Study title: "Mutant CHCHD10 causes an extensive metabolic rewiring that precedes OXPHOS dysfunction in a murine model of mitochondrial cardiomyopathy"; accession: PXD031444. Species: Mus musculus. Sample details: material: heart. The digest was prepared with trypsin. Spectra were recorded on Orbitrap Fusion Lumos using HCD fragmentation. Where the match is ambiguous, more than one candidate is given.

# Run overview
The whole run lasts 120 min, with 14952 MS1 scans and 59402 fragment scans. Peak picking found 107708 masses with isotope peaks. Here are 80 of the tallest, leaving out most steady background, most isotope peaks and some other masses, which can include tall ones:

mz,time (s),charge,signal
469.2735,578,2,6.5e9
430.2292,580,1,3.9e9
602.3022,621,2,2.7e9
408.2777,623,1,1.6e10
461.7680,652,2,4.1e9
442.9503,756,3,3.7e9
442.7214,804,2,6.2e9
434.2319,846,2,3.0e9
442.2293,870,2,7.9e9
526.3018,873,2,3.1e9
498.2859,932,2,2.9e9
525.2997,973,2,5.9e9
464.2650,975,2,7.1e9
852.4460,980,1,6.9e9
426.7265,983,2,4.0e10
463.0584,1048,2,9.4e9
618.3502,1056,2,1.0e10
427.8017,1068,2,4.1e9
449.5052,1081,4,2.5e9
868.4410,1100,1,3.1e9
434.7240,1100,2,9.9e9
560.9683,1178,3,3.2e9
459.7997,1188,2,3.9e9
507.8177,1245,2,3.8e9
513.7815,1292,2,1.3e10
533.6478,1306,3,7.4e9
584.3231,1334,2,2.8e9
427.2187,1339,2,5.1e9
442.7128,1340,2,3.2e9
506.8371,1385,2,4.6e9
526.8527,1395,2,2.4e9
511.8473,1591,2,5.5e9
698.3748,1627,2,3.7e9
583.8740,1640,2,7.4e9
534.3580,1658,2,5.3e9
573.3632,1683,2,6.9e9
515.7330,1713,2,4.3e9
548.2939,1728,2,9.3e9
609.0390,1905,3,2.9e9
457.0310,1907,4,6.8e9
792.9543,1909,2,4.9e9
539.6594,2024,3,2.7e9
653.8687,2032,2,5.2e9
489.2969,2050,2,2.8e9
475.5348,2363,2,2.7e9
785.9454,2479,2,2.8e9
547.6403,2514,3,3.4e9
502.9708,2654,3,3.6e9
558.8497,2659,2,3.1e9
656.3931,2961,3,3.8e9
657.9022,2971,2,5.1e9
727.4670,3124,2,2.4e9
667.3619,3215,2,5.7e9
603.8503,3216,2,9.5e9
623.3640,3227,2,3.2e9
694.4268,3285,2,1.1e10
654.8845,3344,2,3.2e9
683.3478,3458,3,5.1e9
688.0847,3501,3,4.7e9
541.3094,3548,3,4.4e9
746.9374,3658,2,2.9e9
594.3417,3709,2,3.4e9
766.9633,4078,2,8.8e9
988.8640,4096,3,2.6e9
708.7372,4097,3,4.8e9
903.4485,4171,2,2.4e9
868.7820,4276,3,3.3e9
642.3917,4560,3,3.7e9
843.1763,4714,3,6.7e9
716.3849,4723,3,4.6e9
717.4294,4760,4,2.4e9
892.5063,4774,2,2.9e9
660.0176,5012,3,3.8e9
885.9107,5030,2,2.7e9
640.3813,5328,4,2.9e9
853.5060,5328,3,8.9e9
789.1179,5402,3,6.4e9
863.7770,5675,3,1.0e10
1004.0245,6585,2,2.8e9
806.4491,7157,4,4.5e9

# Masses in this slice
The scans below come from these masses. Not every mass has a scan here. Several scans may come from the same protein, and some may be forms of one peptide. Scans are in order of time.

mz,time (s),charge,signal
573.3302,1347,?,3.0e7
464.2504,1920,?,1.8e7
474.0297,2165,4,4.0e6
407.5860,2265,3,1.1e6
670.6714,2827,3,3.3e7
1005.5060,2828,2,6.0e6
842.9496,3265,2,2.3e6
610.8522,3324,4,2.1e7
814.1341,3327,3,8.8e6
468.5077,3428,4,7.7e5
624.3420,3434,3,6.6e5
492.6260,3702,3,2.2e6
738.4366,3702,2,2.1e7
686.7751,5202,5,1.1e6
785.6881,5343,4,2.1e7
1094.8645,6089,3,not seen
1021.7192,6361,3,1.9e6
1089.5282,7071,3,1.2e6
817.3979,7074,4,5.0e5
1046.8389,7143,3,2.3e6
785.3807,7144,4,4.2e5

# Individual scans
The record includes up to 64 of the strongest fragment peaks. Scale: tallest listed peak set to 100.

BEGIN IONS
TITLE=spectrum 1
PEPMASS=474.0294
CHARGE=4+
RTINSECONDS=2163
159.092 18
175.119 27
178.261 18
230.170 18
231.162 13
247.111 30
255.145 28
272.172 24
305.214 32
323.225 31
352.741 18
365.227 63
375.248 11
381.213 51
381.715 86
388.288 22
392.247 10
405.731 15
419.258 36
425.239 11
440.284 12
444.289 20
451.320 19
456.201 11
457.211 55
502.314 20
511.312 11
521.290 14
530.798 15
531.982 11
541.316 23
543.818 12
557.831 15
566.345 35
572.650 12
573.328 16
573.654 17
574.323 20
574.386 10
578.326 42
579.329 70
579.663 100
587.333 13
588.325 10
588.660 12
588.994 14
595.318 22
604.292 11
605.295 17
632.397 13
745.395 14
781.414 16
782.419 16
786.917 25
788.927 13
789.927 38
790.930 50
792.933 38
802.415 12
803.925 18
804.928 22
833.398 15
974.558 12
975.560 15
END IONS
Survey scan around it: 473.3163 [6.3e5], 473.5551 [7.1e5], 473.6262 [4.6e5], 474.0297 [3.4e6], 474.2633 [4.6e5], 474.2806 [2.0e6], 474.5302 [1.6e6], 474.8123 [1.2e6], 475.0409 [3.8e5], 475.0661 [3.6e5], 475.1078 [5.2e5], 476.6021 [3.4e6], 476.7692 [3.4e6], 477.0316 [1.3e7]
Top candidate: [+304.2071]-RWDQGLEK[+304.2071]PR
How sure: very high, 99%
From: Protein flightless-1 homolog (Flii, Q9JJ28)
Peak annotations: W immonium 159.092; y1+ 175.119; b1++ 231.162; y2-NH3+ 255.145; y2+ 272.172; tag ion 305.214; y3++ 352.741; b3++ 381.715; y6++ 502.314; b6++ 530.798; b8+++ 541.316; y7-NH3++ 557.831; y7++ 566.345; b7++ 595.318; b3-NH3+ 745.395

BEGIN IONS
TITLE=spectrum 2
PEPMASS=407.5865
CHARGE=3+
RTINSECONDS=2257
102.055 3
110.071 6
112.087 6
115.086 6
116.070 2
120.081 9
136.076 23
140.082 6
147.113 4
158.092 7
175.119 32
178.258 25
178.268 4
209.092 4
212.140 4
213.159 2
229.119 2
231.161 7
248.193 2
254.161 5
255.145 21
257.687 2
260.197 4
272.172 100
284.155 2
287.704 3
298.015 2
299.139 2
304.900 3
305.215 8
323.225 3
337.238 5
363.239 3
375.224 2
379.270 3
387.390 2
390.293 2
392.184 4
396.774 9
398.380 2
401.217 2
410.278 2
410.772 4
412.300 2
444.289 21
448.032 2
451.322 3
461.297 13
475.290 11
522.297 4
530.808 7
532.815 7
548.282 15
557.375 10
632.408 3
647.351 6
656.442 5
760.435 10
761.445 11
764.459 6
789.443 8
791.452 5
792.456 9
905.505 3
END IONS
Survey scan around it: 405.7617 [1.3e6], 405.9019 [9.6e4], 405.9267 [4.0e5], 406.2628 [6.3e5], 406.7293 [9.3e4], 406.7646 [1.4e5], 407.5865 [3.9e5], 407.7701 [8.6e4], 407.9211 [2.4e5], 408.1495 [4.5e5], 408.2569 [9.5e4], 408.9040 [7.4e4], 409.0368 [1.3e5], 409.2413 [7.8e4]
Top candidate: [+304.2071]-RLVFEPR
How sure: very high, 99%
From: Trans-L-3-hydroxyproline dehydratase (L3hypdh, Q9CXA2)
Peak annotations: E immonium 102.055; R-NH3 immonium 112.087; F immonium 120.081; y1-NH3+ 158.092; y1+ 175.119; LV internal 213.159; b1++ 231.161; y2-H2O+ 254.161; y2-NH3+ 255.145; y2+ 272.172; b2++ 287.704; tag ion 305.215; b3++ 337.238; y3+ 401.217; b4++ 410.772; b5++ 475.290; y4+ 548.282; b2-NH3+ 557.375; y5+ 647.351; b3-NH3+ 656.442; y6+ 760.435

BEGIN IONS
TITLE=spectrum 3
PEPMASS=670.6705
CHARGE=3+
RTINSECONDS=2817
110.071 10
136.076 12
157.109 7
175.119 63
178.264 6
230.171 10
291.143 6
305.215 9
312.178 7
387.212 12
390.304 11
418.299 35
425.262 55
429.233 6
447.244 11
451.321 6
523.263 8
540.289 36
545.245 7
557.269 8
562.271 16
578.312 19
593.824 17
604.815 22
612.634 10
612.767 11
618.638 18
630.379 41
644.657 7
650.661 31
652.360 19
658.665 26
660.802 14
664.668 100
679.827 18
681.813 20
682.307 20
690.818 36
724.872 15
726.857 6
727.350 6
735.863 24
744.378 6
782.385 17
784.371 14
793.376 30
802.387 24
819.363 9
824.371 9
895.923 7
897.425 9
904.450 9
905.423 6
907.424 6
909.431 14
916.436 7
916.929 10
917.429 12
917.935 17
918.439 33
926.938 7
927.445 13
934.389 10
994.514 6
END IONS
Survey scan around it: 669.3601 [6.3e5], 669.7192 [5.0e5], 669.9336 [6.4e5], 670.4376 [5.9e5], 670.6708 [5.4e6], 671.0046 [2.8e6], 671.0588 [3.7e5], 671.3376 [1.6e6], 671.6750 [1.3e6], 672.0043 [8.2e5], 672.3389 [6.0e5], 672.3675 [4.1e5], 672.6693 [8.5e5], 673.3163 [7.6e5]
Top candidate: [+304.2071]-IPDGERVDFDDIHR with a sodium ion in place of a proton (+21.982 Da); the site is not settled
How sure: high, 90%
From: Troponin T, cardiac muscle (Tnnt2, P50752)
Peak annotations: H immonium 110.071; y1-H2O+ 157.109; y1+ 175.119; tag ion 305.215; y2+ 312.178; a1+ 390.304; b1+ 418.299; y3+ 425.262; y4-NH3+ 523.263; y4+ 540.289; b8++ 604.815; b3+ 652.360; prec-H2O+++ 664.668; y11++ 679.827; b10-H2O++ 726.857; b10-NH3++ 727.350; b10++ 735.863; y6-H2O+ 784.371; b11++ 793.376; y6+ 802.387; b13++ 918.439

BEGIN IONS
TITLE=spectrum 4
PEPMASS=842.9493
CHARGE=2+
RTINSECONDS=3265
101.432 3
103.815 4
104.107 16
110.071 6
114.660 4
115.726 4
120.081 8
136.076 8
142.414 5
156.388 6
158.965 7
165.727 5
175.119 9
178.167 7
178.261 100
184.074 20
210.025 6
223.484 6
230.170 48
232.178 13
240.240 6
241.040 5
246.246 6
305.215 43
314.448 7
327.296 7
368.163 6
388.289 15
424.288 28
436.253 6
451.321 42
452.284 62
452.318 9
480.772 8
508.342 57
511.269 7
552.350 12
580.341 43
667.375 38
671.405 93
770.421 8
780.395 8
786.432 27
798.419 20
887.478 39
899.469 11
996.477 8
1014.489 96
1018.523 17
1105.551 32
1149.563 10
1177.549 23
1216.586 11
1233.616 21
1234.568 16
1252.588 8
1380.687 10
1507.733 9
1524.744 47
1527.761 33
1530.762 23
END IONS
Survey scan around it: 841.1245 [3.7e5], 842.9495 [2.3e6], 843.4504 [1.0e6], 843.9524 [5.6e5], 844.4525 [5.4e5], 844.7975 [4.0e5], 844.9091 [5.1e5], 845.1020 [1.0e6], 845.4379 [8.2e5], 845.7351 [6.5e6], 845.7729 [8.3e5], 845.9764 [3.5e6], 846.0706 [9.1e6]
Top candidate: [+304.2071]-FQSMTDYGK[+304.2071]
How sure: very high, 99%
From: Apolipoprotein A-II (Apoa2, P09813)
Peak annotations: F immonium 120.081; Y immonium 136.076; tag ion 305.215; a1+ 424.288; y1+ 451.321; b1+ 452.284; y2+ 508.342; a2+ 552.350; b2+ 580.341; b3+ 667.375; y3+ 671.405; a4+ 770.421; b4-H2O+ 780.395; y4+ 786.432; b4+ 798.419; y5+ 887.478; b5+ 899.469; b6-H2O+ 996.477; b6+ 1014.489; y6+ 1018.523; y7+ 1105.551; a7+ 1149.563; b7+ 1177.549; y8+ 1233.616; b8+ 1234.568

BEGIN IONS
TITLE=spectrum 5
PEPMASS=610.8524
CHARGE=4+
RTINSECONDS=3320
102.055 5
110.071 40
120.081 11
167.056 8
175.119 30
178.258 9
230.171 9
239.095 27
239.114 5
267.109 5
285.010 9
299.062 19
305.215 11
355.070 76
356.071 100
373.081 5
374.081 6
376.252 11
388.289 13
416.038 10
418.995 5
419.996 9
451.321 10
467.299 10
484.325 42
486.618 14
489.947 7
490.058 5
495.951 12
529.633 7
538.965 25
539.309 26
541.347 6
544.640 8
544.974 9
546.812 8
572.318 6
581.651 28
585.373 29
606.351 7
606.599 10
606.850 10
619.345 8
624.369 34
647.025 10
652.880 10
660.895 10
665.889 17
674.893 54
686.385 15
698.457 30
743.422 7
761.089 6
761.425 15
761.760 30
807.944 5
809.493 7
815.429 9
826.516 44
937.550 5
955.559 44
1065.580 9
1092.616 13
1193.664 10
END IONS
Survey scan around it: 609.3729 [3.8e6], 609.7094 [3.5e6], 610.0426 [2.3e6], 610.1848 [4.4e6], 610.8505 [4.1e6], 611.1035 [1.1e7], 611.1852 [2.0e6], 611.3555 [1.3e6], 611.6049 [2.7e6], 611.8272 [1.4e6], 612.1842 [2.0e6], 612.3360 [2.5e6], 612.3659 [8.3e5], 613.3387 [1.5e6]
Top candidate: [+304.2071]-AYFEK[+304.2071]THEQLTPLVR
How sure: very high, 99%
From: Apolipoprotein A-II (Apoa2, P09813)
Peak annotations: E immonium 102.055; H immonium 110.071; F immonium 120.081; y1+ 175.119; TH internal 239.114; HE internal 267.109; tag ion 305.215; b1+ 376.252; y4-NH3+ 467.299; y4+ 484.325; b7+++ 495.951; b8+++ 538.965; y9++ 546.812; b9+++ 581.651; y5+ 585.373; prec-H2O++++ 606.351; prec-NH3++++ 606.599; prec-NH3++++ isotope 606.850; b10+++ 619.345; b5++ 624.369; b6-H2O++ 665.889; b6++ 674.893; b3+ 686.385; y6+ 698.457; b7++ 743.422; b8++ 807.944; y7-NH3+ 809.493; b4+ 815.429; y7+ 826.516; y8-H2O+ 937.550; y8+ 955.559; y9+ 1092.616; y10+ 1193.664

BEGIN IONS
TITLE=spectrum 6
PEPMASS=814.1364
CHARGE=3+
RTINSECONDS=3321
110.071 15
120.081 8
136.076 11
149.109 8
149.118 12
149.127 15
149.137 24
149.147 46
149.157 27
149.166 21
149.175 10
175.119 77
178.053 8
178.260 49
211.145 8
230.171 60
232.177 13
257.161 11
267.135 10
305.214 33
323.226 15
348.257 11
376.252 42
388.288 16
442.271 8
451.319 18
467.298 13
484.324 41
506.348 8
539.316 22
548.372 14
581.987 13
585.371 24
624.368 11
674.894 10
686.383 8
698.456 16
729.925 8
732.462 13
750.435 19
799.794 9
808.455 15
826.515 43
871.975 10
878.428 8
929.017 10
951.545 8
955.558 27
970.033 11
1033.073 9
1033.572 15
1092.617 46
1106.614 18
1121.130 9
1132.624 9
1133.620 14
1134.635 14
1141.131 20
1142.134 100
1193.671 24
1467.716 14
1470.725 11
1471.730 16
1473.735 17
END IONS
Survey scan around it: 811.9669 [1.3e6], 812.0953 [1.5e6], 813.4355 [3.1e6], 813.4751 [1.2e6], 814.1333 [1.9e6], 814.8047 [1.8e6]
The same neutral mass as scan 5, in a different charge state and at about the same time. The peaks in common include that scan's y1+, y4+, y5+, y6+, y7+, y8+, y9+ and y10+.
Top candidate: [+304.2071]-AYFEK[+304.2071]THEQLTPLVR
How sure: very high, 99%
From: Apolipoprotein A-II (Apoa2, P09813)
Peak annotations: H immonium 110.071; F immonium 120.081; Y immonium 136.076; y1+ 175.119; PL internal 211.145; y2-NH3+ 257.161; tag ion 305.214; a1+ 348.257; b1+ 376.252; y4-NH3+ 467.298; y4+ 484.324; b2+ 539.316; y5+ 585.371; b5++ 624.368; b6++ 674.894; b3+ 686.383; y6+ 698.456; prec-NH3+++ 808.455; y7+ 826.515; b9++ 871.975; y13++ 951.545; y8+ 955.558; b11-H2O++ 970.033; y14++ 1033.073; y14++ isotope 1033.572; y9+ 1092.617; y10+ 1193.671

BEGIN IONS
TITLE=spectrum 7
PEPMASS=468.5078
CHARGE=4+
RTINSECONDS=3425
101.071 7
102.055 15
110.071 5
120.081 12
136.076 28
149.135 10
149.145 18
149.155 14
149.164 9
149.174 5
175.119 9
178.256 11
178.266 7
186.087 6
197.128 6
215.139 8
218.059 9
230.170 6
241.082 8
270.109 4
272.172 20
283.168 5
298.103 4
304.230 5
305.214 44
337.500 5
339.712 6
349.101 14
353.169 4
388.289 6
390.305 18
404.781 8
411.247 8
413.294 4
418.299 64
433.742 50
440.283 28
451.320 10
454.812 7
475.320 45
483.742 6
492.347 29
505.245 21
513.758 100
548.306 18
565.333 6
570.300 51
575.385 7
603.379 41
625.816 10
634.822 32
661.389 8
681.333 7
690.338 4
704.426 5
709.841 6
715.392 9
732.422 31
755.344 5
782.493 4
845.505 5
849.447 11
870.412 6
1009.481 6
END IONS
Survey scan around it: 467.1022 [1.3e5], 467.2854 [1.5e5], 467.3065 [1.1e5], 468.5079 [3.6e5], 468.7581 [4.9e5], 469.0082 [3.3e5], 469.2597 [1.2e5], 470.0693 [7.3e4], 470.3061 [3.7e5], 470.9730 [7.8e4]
Top candidate: [+304.2071]-LGQELC[+57.0215]GMLHRPR
How sure: very high, 99%
From: Protein flightless-1 homolog (Flii, Q9JJ28)
Peak annotations: Q immonium 101.071; E immonium 102.055; H immonium 110.071; y1+ 175.119; GQ internal 186.087; C[+57.0215]G internal 218.059; y2+ 272.172; y4++ 283.168; tag ion 305.214; y5++ 339.712; C[+57.0215]GM internal 349.101; a1+ 390.305; y3-NH3+ 411.247; b1+ 418.299; y7++ 433.742; b2+ 475.320; y8-NH3++ 505.245; y8++ 513.758; y4-NH3+ 548.306; y4+ 565.333; y9++ 570.300; a3+ 575.385; b3+ 603.379; y10-H2O++ 625.816; y10++ 634.822; y5-NH3+ 661.389; y11-NH3++ 690.338; a4+ 704.426; b4-NH3+ 715.392; b4+ 732.422; b5+ 845.505; y7-NH3+ 849.447; y8-NH3+ 1009.481

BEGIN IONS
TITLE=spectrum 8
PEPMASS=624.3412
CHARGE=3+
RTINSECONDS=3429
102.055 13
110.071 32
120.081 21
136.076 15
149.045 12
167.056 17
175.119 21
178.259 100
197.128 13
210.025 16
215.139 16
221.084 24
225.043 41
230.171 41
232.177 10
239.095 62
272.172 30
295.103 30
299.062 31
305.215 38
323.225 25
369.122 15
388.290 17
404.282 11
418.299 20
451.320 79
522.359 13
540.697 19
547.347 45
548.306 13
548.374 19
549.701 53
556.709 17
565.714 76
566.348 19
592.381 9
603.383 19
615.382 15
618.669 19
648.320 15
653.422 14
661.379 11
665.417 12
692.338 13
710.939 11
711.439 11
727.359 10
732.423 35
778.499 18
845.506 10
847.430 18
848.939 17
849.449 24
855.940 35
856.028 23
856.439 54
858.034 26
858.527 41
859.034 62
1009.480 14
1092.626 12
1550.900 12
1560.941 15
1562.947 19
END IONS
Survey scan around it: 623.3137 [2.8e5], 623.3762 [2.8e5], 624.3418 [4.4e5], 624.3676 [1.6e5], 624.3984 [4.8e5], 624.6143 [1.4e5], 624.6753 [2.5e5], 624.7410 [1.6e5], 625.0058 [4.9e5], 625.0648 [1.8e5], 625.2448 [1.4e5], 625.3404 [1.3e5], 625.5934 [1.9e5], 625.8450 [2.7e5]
Same neutral mass as scan 7, in a different charge state and at about the same time. Shared peaks include scan 7's b1+, b3+, b4+, b5+, y1+ and y2+.
Top candidate: [+304.2071]-LGQELC[+57.0215]GMLHRPR
How sure: very high, 99%
From: Protein flightless-1 homolog (Flii, Q9JJ28)
Peak annotations: E immonium 102.055; H immonium 110.071; y1+ 175.119; y2+ 272.172; tag ion 305.215; b1+ 418.299; y4-NH3+ 548.306; b3+ 603.383; prec-NH3+++ 618.669; y12++ 727.359; b4+ 732.423; b5+ 845.506; y7-NH3+ 849.449; y8-NH3+ 1009.480

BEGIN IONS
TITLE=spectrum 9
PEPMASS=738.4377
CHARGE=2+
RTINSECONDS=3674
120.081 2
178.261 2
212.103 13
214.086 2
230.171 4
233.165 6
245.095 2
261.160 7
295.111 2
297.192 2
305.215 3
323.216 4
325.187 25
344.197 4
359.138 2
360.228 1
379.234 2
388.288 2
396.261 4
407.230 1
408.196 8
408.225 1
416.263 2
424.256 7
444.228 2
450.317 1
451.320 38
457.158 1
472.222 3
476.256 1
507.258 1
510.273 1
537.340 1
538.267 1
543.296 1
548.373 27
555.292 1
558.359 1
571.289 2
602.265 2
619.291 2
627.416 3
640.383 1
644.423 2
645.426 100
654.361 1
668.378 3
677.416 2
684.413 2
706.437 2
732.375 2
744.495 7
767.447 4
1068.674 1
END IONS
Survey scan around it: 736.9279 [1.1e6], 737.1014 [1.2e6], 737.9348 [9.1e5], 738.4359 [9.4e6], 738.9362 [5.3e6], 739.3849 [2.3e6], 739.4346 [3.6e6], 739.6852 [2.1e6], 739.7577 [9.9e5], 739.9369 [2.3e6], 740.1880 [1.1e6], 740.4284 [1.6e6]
Top candidate: LFM[+15.9949]PNLVPPK[+304.2071]
How sure: very high, 99%
From: Troponin T, cardiac muscle (Tnnt2, P50752)
Peak annotations: F immonium 120.081; PN internal 212.103; a2+ 233.165; M[+15.9949]P internal 245.095; b2+ 261.160; FM[+15.9949] internal 295.111; tag ion 305.215; PNL internal 325.187; b3-CH4SO+ 344.197; M[+15.9949]PN internal 359.138; b3+ 408.196; PNLV internal 424.256; y1+ 451.320; M[+15.9949]PNL internal 472.222; y2+ 548.373; b5-CH4SO+ 555.292; b5-NH3+ 602.265; b5+ 619.291; y3-H2O+ 627.416; y3+ 645.426; b6-CH4SO+ 668.378; prec-CH4SO++ 706.437; b6+ 732.375; y4+ 744.495; b7-CH4SO+ 767.447; y7+ 1068.674

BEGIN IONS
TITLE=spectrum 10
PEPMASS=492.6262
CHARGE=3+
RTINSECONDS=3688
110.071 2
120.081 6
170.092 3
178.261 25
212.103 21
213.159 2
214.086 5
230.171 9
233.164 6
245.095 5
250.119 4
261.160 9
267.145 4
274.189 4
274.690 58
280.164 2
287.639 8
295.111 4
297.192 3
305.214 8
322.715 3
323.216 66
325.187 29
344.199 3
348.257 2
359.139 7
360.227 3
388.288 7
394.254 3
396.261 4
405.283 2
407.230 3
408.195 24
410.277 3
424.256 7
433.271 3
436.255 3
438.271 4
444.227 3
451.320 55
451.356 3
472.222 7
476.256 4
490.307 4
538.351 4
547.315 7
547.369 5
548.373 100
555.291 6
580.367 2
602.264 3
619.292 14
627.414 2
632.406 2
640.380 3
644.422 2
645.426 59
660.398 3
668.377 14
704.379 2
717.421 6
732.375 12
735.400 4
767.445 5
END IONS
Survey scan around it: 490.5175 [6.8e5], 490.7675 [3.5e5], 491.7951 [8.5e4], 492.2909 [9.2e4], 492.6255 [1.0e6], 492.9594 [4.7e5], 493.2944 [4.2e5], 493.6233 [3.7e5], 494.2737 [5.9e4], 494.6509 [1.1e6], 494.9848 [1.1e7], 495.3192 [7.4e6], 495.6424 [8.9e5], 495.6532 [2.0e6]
Same neutral mass as scan 9, at another charge and at about the same time. The peaks in common include that scan's b2+, b3+, b5+, b6+, y1+, y2+ and y3+.
Top candidate: LFM[+15.9949]PNLVPPK[+304.2071]
How sure: very high, 99%
From: Troponin T, cardiac muscle (Tnnt2, P50752)
Peak annotations: F immonium 120.081; PN internal 212.103; LV internal 213.159; a2+ 233.164; M[+15.9949]P internal 245.095; b2+ 261.160; y2++ 274.690; FM[+15.9949] internal 295.111; tag ion 305.214; y3++ 323.216; PNL internal 325.187; b3-CH4SO+ 344.199; M[+15.9949]PN internal 359.139; b3+ 408.195; PNLV internal 424.256; y1+ 451.320; M[+15.9949]PNL internal 472.222; y2+ 548.373; b5-CH4SO+ 555.291; b5-NH3+ 602.264; b5+ 619.292; y3-H2O+ 627.414; y3+ 645.426; b6-CH4SO+ 668.377; a6+ 704.379; b6+ 732.375; b7-CH4SO+ 767.445

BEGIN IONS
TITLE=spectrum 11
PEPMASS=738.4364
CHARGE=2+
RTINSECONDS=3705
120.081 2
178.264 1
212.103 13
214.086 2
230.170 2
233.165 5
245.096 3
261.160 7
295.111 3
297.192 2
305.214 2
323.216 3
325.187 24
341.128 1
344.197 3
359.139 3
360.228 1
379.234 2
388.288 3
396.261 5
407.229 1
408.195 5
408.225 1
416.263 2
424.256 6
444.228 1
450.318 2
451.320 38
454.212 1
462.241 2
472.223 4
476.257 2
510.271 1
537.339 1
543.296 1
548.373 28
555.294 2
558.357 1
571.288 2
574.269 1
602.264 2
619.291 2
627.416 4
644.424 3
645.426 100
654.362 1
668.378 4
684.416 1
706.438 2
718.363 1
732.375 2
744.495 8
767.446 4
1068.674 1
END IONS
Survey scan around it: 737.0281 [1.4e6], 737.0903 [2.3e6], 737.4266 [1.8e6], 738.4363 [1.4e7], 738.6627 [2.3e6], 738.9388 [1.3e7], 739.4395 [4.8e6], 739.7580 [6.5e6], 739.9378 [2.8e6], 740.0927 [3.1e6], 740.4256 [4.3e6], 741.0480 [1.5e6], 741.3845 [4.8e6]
Same neutral mass as scan 10, in a different charge state and at about the same time. Shared peaks include that scan's b2+, b3+, b5+, b6+, y1+, y2+ and y3+.
Top candidate: LFM[+15.9949]PNLVPPK[+304.2071]
How sure: very high, 99%
From: Troponin T, cardiac muscle (Tnnt2, P50752)
Peak annotations: F immonium 120.081; PN internal 212.103; a2+ 233.165; M[+15.9949]P internal 245.096; b2+ 261.160; FM[+15.9949] internal 295.111; tag ion 305.214; PNL internal 325.187; b3-CH4SO+ 344.197; M[+15.9949]PN internal 359.139; b3+ 408.195; PNLV internal 424.256; y1+ 451.320; M[+15.9949]PNL internal 472.223; y2+ 548.373; b5-CH4SO+ 555.294; b5-NH3+ 602.264; b5+ 619.291; y3-H2O+ 627.416; y3+ 645.426; b6-CH4SO+ 668.378; prec-CH4SO++ 706.438; b6+ 732.375; y4+ 744.495; b7-CH4SO+ 767.446; y7+ 1068.674

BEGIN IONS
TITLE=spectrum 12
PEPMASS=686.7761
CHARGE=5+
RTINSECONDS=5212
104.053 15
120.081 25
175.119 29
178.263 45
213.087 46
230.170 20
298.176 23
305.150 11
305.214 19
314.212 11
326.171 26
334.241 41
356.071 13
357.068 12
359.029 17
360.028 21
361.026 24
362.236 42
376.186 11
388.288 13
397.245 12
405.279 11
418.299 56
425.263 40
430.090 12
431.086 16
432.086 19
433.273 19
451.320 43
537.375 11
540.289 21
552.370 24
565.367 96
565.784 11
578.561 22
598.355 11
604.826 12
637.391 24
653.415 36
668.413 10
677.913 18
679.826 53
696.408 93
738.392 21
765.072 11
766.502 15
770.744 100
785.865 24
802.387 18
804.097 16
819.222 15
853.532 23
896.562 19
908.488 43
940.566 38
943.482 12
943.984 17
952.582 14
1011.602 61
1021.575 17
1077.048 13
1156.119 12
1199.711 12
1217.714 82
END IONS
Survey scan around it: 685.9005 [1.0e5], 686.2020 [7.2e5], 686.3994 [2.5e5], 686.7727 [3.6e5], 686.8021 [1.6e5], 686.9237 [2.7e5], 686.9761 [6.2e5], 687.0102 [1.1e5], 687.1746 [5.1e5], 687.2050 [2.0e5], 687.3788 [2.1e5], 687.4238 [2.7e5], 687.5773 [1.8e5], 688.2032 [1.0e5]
Compared with scan 3, the neutral mass is about 1419.85 Da heavier. Shared peaks include that scan's b1+, y1+, y3+, y4+, y6+ and y11++.
Top candidate: [+304.2071]-LFMPN[+0.9840]LVPPK[+304.2071]IPDGERVDFDDIHR
How sure: very high, 98%
From: Troponin T, cardiac muscle (Tnnt2, P50752)
Peak annotations: M immonium 104.053; F immonium 120.081; y1+ 175.119; PN[+0.9840] internal 213.087; tag ion 305.214; PN[+0.9840]L internal 326.171; b1+ 418.299; y3+ 425.263; a2+ 537.375; y4+ 540.289; b2+ 565.367; a3+ 668.413; y11++ 679.826; b3+ 696.408; y16+++ 738.392; y17+++ 770.744; y13++ 785.865; y6+ 802.387; b5+ 908.488; PPK[+304.2071]IPD internal 952.582; b6+ 1021.575

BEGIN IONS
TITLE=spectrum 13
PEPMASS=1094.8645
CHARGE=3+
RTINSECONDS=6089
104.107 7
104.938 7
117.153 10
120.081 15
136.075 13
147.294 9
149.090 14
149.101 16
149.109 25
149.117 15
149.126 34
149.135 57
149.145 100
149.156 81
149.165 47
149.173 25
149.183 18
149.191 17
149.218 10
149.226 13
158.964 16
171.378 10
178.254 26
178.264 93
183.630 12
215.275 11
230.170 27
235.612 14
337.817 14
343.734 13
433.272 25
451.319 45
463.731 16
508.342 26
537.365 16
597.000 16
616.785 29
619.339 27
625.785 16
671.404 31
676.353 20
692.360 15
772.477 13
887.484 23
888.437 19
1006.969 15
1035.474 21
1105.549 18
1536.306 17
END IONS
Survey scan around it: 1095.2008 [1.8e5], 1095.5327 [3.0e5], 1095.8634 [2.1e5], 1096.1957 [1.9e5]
Compared with scan 4, the neutral mass is about 1597.69 Da heavier. Recurring here: that scan's y1+, y2+, y3+, y5+ and y7+.
Top candidate: [+304.2071]-QADGPDM[+15.9949]QSLFTQYFQSMTDYGK[+304.2071]
How sure: high, 90%
From: Apolipoprotein A-II (Apoa2, P09813)
Peak annotations: F immonium 120.081; Y immonium 136.075; b1+ 433.272; y1+ 451.319; y2+ 508.342; b3+ 619.339; y3+ 671.404; b4+ 676.353; y5+ 887.484; b6+ 888.437; b7+ 1035.474; y7+ 1105.549

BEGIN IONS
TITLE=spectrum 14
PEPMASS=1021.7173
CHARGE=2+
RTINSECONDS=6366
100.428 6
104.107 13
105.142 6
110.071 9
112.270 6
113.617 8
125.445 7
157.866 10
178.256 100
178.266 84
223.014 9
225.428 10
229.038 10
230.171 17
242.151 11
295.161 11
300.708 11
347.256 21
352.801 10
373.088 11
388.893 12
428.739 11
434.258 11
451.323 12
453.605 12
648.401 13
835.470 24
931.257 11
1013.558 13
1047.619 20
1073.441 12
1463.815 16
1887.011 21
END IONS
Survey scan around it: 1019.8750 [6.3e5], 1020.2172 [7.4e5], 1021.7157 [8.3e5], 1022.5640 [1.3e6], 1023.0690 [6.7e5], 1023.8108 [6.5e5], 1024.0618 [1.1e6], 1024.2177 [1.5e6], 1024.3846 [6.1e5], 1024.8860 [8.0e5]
Top candidate: unidentified

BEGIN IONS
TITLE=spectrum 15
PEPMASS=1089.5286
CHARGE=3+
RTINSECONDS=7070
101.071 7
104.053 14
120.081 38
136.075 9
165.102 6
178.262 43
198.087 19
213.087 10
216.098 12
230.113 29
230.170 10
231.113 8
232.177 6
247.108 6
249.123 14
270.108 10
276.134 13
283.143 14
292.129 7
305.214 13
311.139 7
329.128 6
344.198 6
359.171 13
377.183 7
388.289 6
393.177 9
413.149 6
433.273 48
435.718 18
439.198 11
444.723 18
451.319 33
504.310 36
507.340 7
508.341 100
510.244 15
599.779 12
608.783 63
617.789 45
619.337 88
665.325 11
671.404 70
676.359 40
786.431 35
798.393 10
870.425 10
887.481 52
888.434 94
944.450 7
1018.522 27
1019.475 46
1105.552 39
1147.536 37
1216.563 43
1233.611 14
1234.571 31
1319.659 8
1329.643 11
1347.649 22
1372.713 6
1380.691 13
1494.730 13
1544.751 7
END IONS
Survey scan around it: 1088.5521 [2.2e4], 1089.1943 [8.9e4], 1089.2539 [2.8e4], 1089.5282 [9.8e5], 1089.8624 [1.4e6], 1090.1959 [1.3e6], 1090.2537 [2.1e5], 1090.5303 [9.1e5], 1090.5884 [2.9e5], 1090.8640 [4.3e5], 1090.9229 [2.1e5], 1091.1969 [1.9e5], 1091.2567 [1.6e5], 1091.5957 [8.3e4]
Compared with scan 13, the neutral mass is about 16.01 Da lighter. The peaks in common include that scan's b3+, b4+, b6+, y1+, y2+, y3+, y5+ and y7+. Shifted by that mass: that scan's b7+ to 1019.475.
Top candidate: [+304.2071]-QADGPDMQSLFTQYFQSMTDYGK[+304.2071]
How sure: very high, 99%
From: Apolipoprotein A-II (Apoa2, P09813)
Peak annotations: Q immonium 101.071; M immonium 104.053; F immonium 120.081; Y immonium 136.075; QS-H2O internal 198.087; PD internal 213.087; QS internal 216.098; TQ internal 230.113; FT-H2O internal 231.113; FT internal 249.123; DGP internal 270.108; FQ internal 276.134; YF-CO internal 283.143; QY internal 292.129; tag ion 305.214; YF internal 311.139; FTQ-H2O internal 359.171; FTQ internal 377.183; TQY internal 393.177; b1+ 433.273; QYF internal 439.198; y1+ 451.319; b2+ 504.310; y2+ 508.341; b3+ 619.337; y3+ 671.404; b4+ 676.359; y4+ 786.431; b6-H2O+ 870.425; y5+ 887.481; b6+ 888.434; y6+ 1018.522; b7+ 1019.475; y7+ 1105.552; b8+ 1147.536; b9-H2O+ 1216.563; y8+ 1233.611; b9+ 1234.571; a10+ 1319.659; b10-H2O+ 1329.643; b10+ 1347.649; y9+ 1380.691; b11+ 1494.730

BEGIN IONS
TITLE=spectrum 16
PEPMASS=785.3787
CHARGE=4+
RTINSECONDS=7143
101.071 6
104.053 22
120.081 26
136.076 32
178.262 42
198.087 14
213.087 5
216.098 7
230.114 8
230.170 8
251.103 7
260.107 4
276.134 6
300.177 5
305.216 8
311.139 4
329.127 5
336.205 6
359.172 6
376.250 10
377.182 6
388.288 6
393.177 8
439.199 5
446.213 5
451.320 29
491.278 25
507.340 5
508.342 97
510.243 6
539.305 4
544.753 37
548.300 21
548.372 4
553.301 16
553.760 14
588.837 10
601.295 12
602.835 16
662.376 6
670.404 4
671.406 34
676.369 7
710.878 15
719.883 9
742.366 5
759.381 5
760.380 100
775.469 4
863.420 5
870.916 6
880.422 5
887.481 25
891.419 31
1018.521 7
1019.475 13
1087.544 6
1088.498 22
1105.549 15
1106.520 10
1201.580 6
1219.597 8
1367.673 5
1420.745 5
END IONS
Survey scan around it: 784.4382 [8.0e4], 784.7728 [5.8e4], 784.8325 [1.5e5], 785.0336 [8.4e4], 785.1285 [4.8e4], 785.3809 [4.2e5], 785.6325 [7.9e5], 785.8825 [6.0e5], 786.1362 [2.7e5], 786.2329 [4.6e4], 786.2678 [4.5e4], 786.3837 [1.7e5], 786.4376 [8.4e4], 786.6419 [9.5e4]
Against scan 15, the neutral mass is about 128.08 Da lighter. The peaks in common include that scan's y1+, y2+, y3+, y5+, y6+ and y7+. Shifted by that mass: that scan's b8+ to 1019.475 (b7+ here), b10+ to 1219.597 (b9+ here).
Top candidate: [+304.2071]-ADGPDMQSLFTQYFQSMTDYGK[+304.2071]
How sure: very high, 99%
From: Apolipoprotein A-II (Apoa2, P09813)
Peak annotations: Q immonium 101.071; M immonium 104.053; F immonium 120.081; Y immonium 136.076; QS-H2O internal 198.087; PD internal 213.087; QS internal 216.098; TQ internal 230.114; MQ internal 260.107; FQ internal 276.134; tag ion 305.216; YF internal 311.139; y3++ 336.205; FTQ-H2O internal 359.172; b1+ 376.250; FTQ internal 377.182; TQY internal 393.177; QYF internal 439.199; y1+ 451.320; b2+ 491.278; y2+ 508.342; b3+ 548.300; y3+ 671.406; b5-H2O+ 742.366; b5+ 760.380; a6+ 863.420; y5+ 887.481; b6+ 891.419; y6+ 1018.521; b7+ 1019.475; y7-H2O+ 1087.544; b8-H2O+ 1088.498; y7+ 1105.549; b8+ 1106.520; b9-H2O+ 1201.580; b9+ 1219.597

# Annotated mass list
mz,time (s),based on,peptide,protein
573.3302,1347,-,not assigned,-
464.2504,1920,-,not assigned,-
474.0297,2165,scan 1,[+304.2071]-RWDQGLEK[+304.2071]PR,Flii
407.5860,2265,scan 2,[+304.2071]-RLVFEPR,L3hypdh
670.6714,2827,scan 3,[+304.2071]-IPDGERVDFDDIHR with a sodium ion in place of a proton (+21.982 Da) (unlocalised),Tnnt2
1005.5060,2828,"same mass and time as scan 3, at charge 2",[+304.2071]-IPDGERVDFDDIHR with a sodium ion in place of a proton (+21.982 Da); the site is not settled,Tnnt2
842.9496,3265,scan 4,[+304.2071]-FQSMTDYGK[+304.2071],Apoa2
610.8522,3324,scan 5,[+304.2071]-AYFEK[+304.2071]THEQLTPLVR,Apoa2
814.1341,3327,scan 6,[+304.2071]-AYFEK[+304.2071]THEQLTPLVR,Apoa2
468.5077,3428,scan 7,[+304.2071]-LGQELC[+57.0215]GMLHRPR,Flii
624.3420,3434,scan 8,[+304.2071]-LGQELC[+57.0215]GMLHRPR,Flii
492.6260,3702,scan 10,LFM[+15.9949]PNLVPPK[+304.2071],Tnnt2
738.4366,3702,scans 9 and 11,LFM[+15.9949]PNLVPPK[+304.2071],Tnnt2
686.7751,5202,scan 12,[+304.2071]-LFMPN[+0.9840]LVPPK[+304.2071]IPDGERVDFDDIHR,Tnnt2
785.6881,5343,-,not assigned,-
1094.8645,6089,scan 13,[+304.2071]-QADGPDM[+15.9949]QSLFTQYFQSMTDYGK[+304.2071],Apoa2
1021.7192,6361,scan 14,not assigned,-
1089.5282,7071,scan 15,[+304.2071]-QADGPDMQSLFTQYFQSMTDYGK[+304.2071],Apoa2
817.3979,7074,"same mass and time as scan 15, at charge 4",[+304.2071]-QADGPDMQSLFTQYFQSMTDYGK[+304.2071],Apoa2
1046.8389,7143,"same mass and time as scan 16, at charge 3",[+304.2071]-ADGPDMQSLFTQYFQSMTDYGK[+304.2071],Apoa2
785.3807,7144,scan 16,[+304.2071]-ADGPDMQSLFTQYFQSMTDYGK[+304.2071],Apoa2

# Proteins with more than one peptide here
- Scans 1, 7 and 8: 2 peptides of Protein flightless-1 homolog (Flii, Q9JJ28). These scans cover residues 475-484 and 803-815 of its 1271 residues.
- Scans 3, 9, 10, 11 and 12: 3 peptides of Troponin T, cardiac muscle (Tnnt2, P50752). These scans cover residues 82-105 of its 301 residues.
- Scans 4, 5, 6, 13, 15 and 16: 4 peptides of Apolipoprotein A-II (Apoa2, P09813). These scans cover residues 24-46 and 63-77 of its 102 residues.